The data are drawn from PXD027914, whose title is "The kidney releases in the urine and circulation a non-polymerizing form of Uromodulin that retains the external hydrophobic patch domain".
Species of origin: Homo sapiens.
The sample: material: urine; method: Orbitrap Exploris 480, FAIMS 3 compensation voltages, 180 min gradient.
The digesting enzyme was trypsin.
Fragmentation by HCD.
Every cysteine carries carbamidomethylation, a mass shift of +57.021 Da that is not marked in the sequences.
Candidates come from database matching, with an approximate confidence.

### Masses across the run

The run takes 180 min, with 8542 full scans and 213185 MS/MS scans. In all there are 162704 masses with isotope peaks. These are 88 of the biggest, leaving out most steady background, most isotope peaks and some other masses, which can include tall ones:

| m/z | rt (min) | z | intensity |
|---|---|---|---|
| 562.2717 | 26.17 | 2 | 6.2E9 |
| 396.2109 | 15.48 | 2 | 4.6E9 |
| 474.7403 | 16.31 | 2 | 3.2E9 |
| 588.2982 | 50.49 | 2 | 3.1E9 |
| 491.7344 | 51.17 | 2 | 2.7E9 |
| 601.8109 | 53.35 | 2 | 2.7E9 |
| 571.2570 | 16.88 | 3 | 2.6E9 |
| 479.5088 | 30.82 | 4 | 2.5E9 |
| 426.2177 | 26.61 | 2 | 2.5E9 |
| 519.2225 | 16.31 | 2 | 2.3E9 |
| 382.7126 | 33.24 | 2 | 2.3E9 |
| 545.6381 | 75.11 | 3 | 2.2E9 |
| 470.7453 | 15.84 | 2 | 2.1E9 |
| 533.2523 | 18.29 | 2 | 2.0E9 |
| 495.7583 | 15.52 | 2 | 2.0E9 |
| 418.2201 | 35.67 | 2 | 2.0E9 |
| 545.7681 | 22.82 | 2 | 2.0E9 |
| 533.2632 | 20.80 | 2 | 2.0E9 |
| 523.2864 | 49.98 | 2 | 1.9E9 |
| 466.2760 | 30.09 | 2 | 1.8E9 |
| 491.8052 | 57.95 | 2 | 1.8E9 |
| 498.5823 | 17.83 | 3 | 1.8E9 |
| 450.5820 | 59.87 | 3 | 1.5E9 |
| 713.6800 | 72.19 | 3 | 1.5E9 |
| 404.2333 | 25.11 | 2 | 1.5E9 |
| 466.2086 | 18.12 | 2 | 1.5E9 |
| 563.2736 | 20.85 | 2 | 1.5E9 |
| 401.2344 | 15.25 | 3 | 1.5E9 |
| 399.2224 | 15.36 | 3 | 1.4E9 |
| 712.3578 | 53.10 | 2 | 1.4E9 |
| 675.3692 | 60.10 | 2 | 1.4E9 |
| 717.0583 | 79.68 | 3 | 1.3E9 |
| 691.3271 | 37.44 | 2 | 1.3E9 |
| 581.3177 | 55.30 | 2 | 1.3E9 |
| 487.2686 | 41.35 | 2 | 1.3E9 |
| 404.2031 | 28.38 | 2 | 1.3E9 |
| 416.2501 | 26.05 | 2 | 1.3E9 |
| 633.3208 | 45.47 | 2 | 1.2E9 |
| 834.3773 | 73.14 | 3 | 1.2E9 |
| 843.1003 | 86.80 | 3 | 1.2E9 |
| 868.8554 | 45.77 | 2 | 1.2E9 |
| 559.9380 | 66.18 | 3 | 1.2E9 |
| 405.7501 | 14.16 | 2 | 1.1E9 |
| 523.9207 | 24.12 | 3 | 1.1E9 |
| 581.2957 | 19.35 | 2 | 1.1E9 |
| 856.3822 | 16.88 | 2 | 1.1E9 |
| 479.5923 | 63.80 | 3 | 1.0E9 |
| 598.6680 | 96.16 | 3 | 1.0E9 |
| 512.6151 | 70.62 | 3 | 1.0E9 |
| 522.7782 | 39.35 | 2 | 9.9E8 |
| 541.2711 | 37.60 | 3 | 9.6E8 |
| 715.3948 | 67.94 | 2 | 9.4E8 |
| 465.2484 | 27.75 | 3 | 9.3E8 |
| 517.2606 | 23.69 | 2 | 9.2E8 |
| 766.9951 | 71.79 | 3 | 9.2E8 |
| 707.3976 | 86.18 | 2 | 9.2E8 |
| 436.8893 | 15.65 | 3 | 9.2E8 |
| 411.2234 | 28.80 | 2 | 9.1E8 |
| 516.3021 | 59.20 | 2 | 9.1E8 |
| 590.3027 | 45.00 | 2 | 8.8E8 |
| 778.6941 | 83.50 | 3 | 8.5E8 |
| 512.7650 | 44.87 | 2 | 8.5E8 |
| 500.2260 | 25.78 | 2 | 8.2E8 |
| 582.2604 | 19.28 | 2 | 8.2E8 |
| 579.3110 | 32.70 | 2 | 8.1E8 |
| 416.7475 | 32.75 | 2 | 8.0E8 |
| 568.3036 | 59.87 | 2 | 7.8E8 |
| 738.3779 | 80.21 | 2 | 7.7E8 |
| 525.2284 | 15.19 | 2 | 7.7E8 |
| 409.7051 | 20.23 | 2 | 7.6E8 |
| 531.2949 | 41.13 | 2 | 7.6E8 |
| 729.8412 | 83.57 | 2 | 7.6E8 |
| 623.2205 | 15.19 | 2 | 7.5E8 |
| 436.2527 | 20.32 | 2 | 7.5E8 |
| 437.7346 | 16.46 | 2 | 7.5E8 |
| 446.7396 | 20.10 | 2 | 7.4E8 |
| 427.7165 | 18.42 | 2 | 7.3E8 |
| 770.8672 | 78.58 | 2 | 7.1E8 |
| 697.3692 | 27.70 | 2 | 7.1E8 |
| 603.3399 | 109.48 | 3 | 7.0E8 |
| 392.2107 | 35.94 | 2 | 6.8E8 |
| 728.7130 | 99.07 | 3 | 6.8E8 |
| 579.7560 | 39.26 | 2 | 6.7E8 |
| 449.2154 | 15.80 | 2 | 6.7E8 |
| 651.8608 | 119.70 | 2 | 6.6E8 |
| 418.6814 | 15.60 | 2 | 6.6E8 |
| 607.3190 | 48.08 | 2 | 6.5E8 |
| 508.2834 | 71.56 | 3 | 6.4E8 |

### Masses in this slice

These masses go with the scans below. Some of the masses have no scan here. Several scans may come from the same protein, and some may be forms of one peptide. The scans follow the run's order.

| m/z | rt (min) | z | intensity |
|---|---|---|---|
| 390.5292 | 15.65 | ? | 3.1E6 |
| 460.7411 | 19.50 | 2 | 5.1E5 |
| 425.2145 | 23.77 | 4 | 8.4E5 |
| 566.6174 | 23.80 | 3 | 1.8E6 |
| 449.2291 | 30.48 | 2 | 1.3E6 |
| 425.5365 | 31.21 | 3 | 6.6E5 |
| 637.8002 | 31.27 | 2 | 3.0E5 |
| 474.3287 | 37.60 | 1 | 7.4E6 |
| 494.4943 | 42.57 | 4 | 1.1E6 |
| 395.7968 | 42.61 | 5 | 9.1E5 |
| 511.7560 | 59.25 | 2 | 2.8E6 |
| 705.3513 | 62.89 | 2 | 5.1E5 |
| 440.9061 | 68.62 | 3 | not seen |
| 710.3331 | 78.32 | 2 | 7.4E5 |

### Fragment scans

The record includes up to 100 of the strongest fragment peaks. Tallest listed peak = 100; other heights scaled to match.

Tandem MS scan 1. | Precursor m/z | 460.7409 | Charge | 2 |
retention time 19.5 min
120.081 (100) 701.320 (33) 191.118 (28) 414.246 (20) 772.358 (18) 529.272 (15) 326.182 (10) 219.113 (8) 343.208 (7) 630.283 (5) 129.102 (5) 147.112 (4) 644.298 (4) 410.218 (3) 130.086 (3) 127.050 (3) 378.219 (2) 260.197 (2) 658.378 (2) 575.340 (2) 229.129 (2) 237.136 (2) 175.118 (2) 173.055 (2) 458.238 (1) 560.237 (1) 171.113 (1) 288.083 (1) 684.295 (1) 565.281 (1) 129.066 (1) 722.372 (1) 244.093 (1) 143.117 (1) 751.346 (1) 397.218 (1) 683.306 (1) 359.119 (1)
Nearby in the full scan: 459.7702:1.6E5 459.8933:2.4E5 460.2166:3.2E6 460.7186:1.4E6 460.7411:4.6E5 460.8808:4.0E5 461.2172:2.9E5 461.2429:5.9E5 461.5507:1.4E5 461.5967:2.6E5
Peaks accounted for: y1 +K = 147.112; y2 +I = 260.197; y5 +SVE = 575.340; y6 +M(+15.99) = 722.372; y7++ +P = 410.218; y1-H2O = 129.102; y1-NH3 = 130.086; y6-CH4SO = 658.378; y7-CH4SO++ = 378.219; a2 = 171.113
Ranked matches:
1. TPM(+15.99)SVEIK (prob. 0.90)
Protein: Lysophospholipase D GDPD3 (GDPD3, Q7L5L3)

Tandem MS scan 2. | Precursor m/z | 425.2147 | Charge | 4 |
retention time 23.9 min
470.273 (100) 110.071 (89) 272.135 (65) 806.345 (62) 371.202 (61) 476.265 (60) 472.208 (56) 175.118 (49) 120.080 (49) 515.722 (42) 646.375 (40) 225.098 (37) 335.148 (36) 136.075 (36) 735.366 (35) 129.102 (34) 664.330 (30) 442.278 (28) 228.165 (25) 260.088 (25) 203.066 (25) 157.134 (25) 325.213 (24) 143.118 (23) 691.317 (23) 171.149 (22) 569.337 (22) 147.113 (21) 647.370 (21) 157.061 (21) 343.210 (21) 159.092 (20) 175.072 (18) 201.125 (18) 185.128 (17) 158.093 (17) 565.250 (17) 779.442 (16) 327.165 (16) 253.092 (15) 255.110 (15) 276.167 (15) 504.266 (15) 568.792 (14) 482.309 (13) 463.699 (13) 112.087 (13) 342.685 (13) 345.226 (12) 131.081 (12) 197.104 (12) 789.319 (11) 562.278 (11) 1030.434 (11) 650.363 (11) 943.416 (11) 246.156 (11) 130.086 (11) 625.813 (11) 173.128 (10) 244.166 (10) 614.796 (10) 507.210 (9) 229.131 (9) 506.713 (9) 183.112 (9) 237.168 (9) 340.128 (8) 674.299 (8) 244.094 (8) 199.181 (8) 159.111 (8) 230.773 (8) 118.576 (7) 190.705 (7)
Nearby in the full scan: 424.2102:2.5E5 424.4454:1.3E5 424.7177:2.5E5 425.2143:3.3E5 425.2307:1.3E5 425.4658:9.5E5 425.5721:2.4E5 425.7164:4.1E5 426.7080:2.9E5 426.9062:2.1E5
Peaks accounted for: y1 +R = 175.118; y2 +C = 335.148; y4 +NL = 562.278; y5 +E = 691.317; y6 +D = 806.345; y7 +H = 943.416; y7++ = 472.208; y8 +S = 1030.434; y8++ = 515.722; y9++ +V = 565.250; y10++ +V = 614.796; y11++ +V = 664.330; b2 +DR = 272.135; b3 +V = 371.202; b4 +V = 470.273; b5 +V = 569.337; b9++ = 504.266; b10++ +E = 568.792; b11++ +N = 625.813; y1-NH3 = 158.093; y5-NH3 = 674.299; y6-NH3 = 789.319; y7-NH3++ = 463.699; y8-H2O++ = 506.713; y8-NH3++ = 507.210; b2-NH3 = 255.110; b5-H2O++ = 276.167; a3 = 343.210; a4 = 442.278; SH-CO internal = 197.104; SH internal = 225.098; EN internal = 244.094; HD internal = 253.092; Imm-H = 110.071; Imm-R-NH3 = 112.087
Ranked matches:
1. DRVVVVSHDENLCR (prob. 0.99)
Protein: Lysophospholipase D GDPD3 (GDPD3, Q7L5L3)

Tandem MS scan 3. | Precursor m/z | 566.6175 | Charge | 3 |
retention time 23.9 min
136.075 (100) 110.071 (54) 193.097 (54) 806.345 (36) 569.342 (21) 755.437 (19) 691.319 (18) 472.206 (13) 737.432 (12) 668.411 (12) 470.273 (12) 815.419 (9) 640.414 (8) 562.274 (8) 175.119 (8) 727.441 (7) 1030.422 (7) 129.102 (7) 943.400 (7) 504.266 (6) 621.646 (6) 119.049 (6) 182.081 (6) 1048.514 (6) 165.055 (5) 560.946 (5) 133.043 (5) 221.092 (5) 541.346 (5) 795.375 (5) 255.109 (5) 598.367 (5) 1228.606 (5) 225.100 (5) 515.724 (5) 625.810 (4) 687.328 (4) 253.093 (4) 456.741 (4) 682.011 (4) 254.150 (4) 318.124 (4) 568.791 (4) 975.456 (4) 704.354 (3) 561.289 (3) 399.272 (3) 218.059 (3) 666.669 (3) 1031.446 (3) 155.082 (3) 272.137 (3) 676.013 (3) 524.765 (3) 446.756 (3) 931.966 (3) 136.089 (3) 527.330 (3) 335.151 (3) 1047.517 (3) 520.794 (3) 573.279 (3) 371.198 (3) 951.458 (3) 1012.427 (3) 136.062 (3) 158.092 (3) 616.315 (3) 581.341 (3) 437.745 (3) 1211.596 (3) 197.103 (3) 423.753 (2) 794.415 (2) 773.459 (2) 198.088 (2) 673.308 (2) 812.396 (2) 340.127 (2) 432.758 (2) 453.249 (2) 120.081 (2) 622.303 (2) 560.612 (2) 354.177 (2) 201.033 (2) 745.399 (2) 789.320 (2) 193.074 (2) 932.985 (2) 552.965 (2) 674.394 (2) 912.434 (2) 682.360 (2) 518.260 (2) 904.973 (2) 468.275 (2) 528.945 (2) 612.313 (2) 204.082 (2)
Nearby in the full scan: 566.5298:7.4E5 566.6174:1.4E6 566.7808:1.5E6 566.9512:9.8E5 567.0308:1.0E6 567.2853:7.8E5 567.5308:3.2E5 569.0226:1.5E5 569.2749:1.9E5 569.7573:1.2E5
The same neutral mass as scan 2, at another charge and at about the same time. Recurring here: scan 2's y2, y4, y5, y6, y7, y7++, y8 and y8++.
Peaks accounted for: y1 +R = 175.119; y2 +C = 335.151; y4 +NL = 562.274; y5 +E = 691.319; y6 +D = 806.345; y7 +H = 943.400; y7++ = 472.206; y8 +S = 1030.422; y8++ = 515.724; b2 +DR = 272.137; b3 +V = 371.198; b4 +V = 470.273; b5 +V = 569.342; b6 +V = 668.411; b7 +S = 755.437; b8++ +H = 446.756; b9++ +D = 504.266; b10++ +E = 568.791; b11++ +N = 625.810; b12++ +L = 682.360; y1-NH3 = 158.092; y2-NH3 = 318.124; y5-H2O = 673.308; y6-NH3 = 789.320; y8-H2O = 1012.427; b2-NH3 = 255.109; b3-NH3 = 354.177; b4-NH3 = 453.249; b7-H2O = 737.432; b8-H2O++ = 437.745; a5 = 541.346; a6 = 640.414; p-H2O+++ = 560.612; p-NH3+++ = 560.946; SH-CO internal = 197.103; SH internal = 225.100; HD internal = 253.093; SHD internal = 340.127; Imm-H = 110.071; Imm-C(cam) = 133.043
Ranked matches:
1. DRVVVVSHDENLCR (prob. 0.99)
Protein: Lysophospholipase D GDPD3 (GDPD3, Q7L5L3)

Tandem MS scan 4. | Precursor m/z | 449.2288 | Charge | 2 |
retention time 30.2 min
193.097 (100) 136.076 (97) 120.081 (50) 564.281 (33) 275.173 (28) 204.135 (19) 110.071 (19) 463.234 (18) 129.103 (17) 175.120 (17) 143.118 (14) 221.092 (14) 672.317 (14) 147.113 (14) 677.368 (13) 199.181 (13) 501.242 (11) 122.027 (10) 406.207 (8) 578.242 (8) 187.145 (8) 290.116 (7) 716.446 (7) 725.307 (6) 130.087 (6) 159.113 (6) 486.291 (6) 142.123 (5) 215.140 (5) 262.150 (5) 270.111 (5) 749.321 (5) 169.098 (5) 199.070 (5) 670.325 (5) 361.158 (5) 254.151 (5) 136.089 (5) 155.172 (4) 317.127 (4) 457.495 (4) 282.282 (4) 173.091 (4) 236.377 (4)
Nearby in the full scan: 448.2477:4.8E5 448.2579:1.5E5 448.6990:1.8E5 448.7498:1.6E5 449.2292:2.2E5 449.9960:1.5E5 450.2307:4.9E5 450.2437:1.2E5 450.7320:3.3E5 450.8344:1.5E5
Peaks accounted for: y1 +K = 147.113; y2 +G = 204.135; y3 +A = 275.173; y4 +M = 406.207; y5 +G = 463.234; y6 +T = 564.281; y7 +L = 677.368; b2 +GY = 221.092; y1-H2O = 129.103; y1-NH3 = 130.087; a2 = 193.097; LT-CO internal = 187.145; LT internal = 215.140; TGM internal = 290.116; GMAG internal = 317.127; TGMA internal = 361.158; Imm-Y = 136.076
Ranked matches:
1. GYLTGMAGK (prob. 0.99)
Protein: Arylsulfatase A (ARSA, P15289)

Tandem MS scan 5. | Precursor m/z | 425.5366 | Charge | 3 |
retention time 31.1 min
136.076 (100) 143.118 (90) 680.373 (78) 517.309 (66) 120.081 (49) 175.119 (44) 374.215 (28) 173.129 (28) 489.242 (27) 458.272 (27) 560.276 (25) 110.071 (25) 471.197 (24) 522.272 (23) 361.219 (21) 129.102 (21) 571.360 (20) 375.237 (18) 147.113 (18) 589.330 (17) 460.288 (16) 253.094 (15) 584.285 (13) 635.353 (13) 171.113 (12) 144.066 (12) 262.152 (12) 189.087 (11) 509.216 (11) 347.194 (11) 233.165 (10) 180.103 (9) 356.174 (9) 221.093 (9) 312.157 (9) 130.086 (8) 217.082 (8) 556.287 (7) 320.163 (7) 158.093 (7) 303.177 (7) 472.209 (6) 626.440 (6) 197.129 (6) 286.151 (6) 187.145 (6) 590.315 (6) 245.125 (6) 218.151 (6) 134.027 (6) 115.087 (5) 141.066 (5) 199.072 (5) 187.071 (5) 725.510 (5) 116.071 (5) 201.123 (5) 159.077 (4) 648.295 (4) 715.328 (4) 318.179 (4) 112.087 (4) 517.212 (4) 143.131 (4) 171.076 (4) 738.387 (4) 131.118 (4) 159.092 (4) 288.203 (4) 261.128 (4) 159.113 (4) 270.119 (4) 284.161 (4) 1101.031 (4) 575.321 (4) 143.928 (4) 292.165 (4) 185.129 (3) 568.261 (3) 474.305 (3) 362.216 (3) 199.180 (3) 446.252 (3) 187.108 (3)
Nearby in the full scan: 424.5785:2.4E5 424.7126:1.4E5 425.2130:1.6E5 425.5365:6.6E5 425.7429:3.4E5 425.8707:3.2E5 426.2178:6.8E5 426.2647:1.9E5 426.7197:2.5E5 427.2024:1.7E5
Peaks accounted for: y1 +R = 175.119; y2 +Q = 303.177; y3 +A = 374.215; y4 +D = 489.242; y4++ = 245.125; y5 +A = 560.276; b3 +FAH = 356.174; b4 +D = 471.197; b5 +L = 584.285; b6 +M = 715.328; y1-NH3 = 158.093; y2-NH3 = 286.151; y4-NH3 = 472.209; a5 = 556.287; Imm-H = 110.071; Imm-R-NH3 = 112.087; Imm-F = 120.081
Ranked matches:
1. FAHDLMADAQR (prob. 0.99)
Protein: Arylsulfatase A (ARSA, P15289)

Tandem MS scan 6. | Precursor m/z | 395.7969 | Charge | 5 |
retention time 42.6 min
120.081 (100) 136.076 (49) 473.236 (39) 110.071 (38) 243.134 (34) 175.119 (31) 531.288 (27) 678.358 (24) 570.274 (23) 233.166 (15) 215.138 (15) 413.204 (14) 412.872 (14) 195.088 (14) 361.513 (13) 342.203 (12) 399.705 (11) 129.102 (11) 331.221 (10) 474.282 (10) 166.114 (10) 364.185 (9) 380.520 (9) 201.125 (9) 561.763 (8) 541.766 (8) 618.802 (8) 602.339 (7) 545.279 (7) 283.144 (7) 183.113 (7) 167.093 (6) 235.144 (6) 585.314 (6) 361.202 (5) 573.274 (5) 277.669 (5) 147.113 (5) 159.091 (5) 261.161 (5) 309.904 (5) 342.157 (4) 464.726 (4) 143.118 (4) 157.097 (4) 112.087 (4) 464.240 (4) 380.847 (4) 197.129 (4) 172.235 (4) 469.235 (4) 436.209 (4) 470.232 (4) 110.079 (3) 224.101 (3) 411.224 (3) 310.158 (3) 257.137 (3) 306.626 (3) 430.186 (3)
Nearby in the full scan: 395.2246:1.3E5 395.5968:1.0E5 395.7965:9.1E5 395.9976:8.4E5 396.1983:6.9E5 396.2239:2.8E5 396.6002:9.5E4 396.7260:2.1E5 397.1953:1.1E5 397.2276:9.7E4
Peaks accounted for: y1 +R = 175.119; y2 +R = 331.221; y2++ = 166.114; y6++ = 364.185; y7++ +A = 399.705; y8++ +F = 473.236; y9++ +H = 541.766; y9+++ = 361.513; y10++ +G = 570.274; y10+++ = 380.520; y11++ +P = 618.802; y11+++ = 412.872; b2 +LE = 243.134; b3 +V = 342.203; y5-NH3 = 573.274; y8-NH3++ = 464.726; y10-NH3++ = 561.763; a2 = 215.138; GH-CO internal = 167.093; GH internal = 195.088; GHF internal = 342.157; Imm-H = 110.071; Imm-R-NH3 = 112.087; Imm-F = 120.081; Imm-Y = 136.076; y11+++ isotope = 413.204
Ranked matches:
1. LEVYFSPGHFAHGSDRR (prob. 0.99)
Protein: Lysophospholipase D GDPD3 (GDPD3, Q7L5L3)

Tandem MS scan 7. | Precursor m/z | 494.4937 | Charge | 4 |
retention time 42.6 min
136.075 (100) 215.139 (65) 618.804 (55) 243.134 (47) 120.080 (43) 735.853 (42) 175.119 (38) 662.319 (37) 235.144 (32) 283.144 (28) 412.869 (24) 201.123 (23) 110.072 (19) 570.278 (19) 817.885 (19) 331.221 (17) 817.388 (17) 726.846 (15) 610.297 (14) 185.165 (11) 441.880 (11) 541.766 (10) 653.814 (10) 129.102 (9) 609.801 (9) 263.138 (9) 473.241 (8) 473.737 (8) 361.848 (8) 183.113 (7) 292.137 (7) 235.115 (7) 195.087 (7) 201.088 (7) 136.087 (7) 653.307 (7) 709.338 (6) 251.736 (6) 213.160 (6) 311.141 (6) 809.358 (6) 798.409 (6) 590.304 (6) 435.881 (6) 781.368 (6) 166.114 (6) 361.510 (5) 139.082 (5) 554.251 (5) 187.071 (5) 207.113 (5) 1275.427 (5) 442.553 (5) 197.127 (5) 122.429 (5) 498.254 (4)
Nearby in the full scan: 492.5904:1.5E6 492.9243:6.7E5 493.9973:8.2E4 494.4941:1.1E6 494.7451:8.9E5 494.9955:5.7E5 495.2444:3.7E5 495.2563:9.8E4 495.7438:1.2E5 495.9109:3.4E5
The same neutral mass as scan 6, at another charge and at about the same time. The peaks in common include scan 6's y2, y2++, y8++, y9++, y9+++, y10++, y11++ and y11+++.
Peaks accounted for: y1 +R = 175.119; y2 +R = 331.221; y2++ = 166.114; y5 +GSD = 590.304; y7 +AH = 798.409; y8++ +F = 473.241; y9++ +H = 541.766; y9+++ = 361.510; y10++ +G = 570.278; y11++ +P = 618.804; y11+++ = 412.869; y12++ +S = 662.319; y12+++ = 441.880; y13++ +F = 735.853; y14++ +Y = 817.388; b2 +LE = 243.134; y6-H2O = 709.338; y7-NH3 = 781.368; y11-H2O++ = 609.801; y11-NH3++ = 610.297; y12-H2O++ = 653.307; y12-NH3++ = 653.814; y13-H2O++ = 726.846; a2 = 215.139; GH internal = 195.087; VY-CO internal = 235.144; VY internal = 263.138; YF-CO internal = 283.144; YF internal = 311.141; Imm-H = 110.072; Imm-F = 120.080; Imm-Y = 136.075; y14++ isotope = 817.885
Ranked matches:
1. LEVYFSPGHFAHGSDRR (prob. 0.99)
Protein: Lysophospholipase D GDPD3 (GDPD3, Q7L5L3)

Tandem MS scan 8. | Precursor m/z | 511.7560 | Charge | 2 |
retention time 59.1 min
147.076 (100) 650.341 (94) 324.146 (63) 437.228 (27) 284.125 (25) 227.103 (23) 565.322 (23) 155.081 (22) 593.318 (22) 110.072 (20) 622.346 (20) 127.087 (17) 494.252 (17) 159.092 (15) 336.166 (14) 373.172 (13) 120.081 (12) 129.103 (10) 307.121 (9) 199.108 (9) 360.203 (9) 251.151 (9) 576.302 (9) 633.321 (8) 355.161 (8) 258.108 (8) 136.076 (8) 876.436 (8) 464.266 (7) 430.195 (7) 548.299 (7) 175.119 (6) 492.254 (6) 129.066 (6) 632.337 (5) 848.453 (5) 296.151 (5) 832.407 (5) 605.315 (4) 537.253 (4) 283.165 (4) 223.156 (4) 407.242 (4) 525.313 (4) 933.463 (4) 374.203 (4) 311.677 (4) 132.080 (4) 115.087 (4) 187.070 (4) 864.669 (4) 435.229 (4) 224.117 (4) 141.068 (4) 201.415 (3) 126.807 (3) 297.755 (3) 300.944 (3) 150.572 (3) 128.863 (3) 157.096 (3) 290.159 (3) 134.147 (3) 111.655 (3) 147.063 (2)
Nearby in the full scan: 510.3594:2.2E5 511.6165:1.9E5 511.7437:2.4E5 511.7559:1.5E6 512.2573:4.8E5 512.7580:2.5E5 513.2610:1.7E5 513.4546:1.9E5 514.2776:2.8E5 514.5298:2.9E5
Peaks accounted for: y2 +GA = 147.076; y4 +PE = 373.172; y5 +G = 430.195; b2 +WH = 324.146; b3 +L = 437.228; b4 +G = 494.252; b5 +V = 593.318; b6 +G = 650.341; b7++ +P = 374.203; b8 +E = 876.436; b9 +G = 933.463; y2-H2O = 129.066; y3-H2O = 258.108; y4-H2O = 355.161; a2 = 296.151; a5 = 565.322; a6 = 622.346; GP-CO internal = 127.087; GV-CO internal = 129.103; GP internal = 155.081; GV internal = 157.096; EG internal = 187.070; PE-CO internal = 199.108; HL-CO internal = 223.156; PE internal = 227.103; HL internal = 251.151; GPE internal = 284.125; HLGV internal = 407.242; Imm-H = 110.072; Imm-W = 159.092
Ranked matches:
1. WHLGVGPEGA (prob. 0.99)
Protein: Arylsulfatase A (ARSA, P15289)

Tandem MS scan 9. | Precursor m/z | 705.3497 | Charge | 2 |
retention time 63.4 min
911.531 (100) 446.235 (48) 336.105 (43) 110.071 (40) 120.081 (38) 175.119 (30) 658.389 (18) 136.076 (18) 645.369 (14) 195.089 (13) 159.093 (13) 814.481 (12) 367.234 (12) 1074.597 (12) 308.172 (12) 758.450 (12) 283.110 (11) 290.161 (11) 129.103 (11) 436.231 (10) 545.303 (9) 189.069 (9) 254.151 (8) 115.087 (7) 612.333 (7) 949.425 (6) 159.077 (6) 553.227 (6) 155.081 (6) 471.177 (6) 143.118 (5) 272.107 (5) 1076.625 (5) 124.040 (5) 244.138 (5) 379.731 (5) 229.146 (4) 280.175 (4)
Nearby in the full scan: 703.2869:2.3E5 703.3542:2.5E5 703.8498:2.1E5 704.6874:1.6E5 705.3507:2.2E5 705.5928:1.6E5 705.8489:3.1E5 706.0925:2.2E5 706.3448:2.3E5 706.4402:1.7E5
Peaks accounted for: y1 +R = 175.119; y4 +PSS = 446.235; y5 +V = 545.303; y6 +L = 658.389; y8 +GV = 814.481; y9 +P = 911.531; y10 +Y = 1074.597; b2 +MG = 189.069; b3 +M(+15.99) = 336.105; y2-H2O = 244.138; b3-CH4SO = 272.107; PG internal = 155.081; PGV internal = 254.151; PGVL internal = 367.234; Imm-Y = 136.076
Ranked matches:
1. MGM(+15.99)YPGVLVPSSR (prob. 0.95)
2. M(+15.99)GMYPGVLVPSSR (prob. 0.05)
Protein: Arylsulfatase A (ARSA, P15289)

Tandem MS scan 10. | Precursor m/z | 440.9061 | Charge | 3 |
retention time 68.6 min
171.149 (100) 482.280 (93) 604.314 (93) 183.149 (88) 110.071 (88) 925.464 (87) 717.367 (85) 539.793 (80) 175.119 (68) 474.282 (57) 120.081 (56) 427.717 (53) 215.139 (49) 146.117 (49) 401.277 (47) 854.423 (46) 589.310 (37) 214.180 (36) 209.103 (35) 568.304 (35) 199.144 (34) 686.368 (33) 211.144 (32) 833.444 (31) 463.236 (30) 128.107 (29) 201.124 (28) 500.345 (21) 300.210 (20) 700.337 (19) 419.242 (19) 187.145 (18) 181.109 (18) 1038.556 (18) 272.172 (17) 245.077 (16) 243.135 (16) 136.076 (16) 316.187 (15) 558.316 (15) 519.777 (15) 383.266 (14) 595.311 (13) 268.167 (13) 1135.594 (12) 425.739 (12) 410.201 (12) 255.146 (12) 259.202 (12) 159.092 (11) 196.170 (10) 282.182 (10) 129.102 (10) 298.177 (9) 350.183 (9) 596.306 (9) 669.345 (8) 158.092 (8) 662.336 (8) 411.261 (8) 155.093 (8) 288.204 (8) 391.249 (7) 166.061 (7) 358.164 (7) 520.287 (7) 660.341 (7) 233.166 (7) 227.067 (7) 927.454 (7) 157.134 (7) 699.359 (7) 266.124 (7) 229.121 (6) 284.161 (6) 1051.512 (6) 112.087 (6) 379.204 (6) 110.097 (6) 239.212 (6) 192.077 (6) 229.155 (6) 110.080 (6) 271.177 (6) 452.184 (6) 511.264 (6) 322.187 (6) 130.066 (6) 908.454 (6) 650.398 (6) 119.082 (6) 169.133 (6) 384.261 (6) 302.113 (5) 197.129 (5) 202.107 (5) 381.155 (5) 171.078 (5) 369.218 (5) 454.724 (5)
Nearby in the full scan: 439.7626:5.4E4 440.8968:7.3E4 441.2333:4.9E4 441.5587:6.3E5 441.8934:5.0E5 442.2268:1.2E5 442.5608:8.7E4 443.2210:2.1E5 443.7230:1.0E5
Peaks accounted for: y1 +R = 175.119; y2 +P = 272.172; y3 +F = 419.242; y6++ +FQR = 425.739; y7++ +L = 482.280; y8++ +D = 539.793; y9++ +E = 604.314; b2 +LE = 243.135; b3 +D = 358.164; y1-NH3 = 158.092; y2-NH3 = 255.146; y4-NH3 = 558.316; y5-NH3 = 686.368; y6-NH3 = 833.444; y9-H2O++ = 595.311; a2 = 215.139; Imm-R-NH3 = 112.087; Imm-F = 120.081
Ranked matches:
1. LEDLFQRFPR (prob. 0.99)
Protein: Lysophospholipase D GDPD3 (GDPD3, Q7L5L3)

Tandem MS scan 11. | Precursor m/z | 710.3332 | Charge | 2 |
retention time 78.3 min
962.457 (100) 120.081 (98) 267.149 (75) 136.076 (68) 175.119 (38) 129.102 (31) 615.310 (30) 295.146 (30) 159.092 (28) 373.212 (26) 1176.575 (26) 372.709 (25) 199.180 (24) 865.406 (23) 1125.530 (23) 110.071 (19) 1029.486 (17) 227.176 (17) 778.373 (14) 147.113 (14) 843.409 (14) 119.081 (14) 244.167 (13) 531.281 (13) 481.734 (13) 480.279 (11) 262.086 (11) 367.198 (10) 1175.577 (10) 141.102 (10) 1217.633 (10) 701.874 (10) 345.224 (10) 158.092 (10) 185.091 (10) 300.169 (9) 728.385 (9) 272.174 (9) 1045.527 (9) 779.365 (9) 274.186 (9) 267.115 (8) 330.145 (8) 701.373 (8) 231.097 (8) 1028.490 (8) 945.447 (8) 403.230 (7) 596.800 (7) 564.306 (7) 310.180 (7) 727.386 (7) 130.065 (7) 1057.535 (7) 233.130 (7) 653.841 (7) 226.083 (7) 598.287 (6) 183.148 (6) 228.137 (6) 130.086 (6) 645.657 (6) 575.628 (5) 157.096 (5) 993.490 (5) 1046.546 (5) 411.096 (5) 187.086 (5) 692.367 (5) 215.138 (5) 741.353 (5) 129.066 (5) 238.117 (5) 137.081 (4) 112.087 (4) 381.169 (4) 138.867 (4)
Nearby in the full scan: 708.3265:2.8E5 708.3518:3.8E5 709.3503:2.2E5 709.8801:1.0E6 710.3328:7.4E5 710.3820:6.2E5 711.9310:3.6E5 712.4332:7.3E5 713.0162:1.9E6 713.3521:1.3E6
Peaks accounted for: y1 +R = 175.119; y2 +V = 274.186; y3 +E = 403.230; y5 +PD = 615.310; y6 +Y = 778.373; y7 +S = 865.406; y8 +P = 962.457; y8++ = 481.734; y9 +Y = 1125.530; b2 +FF = 295.146; y1-NH3 = 158.092; y5-NH3 = 598.287; a2 = 267.149; PS-CO internal = 157.096; PS internal = 185.091; Imm-R-NH3 = 112.087; Imm-F = 120.081; Imm-Y = 136.076; Imm-Y isotope = 137.081
Ranked matches:
1. FFYPSYPDEVR (prob. 0.99)
Protein: Arylsulfatase A (ARSA, P15289)

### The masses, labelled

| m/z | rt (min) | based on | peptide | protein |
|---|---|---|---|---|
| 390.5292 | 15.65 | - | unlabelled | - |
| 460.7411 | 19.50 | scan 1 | TPM(+15.99)SVEIK | GDPD3 |
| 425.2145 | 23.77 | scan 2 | DRVVVVSHDENLCR | GDPD3 |
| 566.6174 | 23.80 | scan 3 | DRVVVVSHDENLCR | GDPD3 |
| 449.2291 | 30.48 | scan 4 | GYLTGMAGK | ARSA |
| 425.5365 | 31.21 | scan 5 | FAHDLMADAQR | ARSA |
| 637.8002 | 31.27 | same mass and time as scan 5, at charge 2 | FAHDLMADAQR | ARSA |
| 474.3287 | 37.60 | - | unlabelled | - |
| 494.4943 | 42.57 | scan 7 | LEVYFSPGHFAHGSDRR | GDPD3 |
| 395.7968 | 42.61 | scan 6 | LEVYFSPGHFAHGSDRR | GDPD3 |
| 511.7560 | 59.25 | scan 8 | WHLGVGPEGA | ARSA |
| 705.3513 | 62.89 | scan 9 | MGM(+15.99)YPGVLVPSSR (site uncertain) | ARSA |
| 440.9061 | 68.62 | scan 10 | LEDLFQRFPR | GDPD3 |
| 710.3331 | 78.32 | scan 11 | FFYPSYPDEVR | ARSA |

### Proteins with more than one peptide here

- Scans 1, 2, 3, 6, 7 and 10: 4 peptides of Lysophospholipase D GDPD3 (GDPD3, Q7L5L3). These scans cover residues 79-92, 115-131 and 135-152 of its 318 residues.
- Scans 4, 5, 8, 9 and 11: 5 peptides of Arylsulfatase A (ARSA, P15289). These scans cover residues 85-97, 115-133, 204-214 and 374-384 of its 507 residues.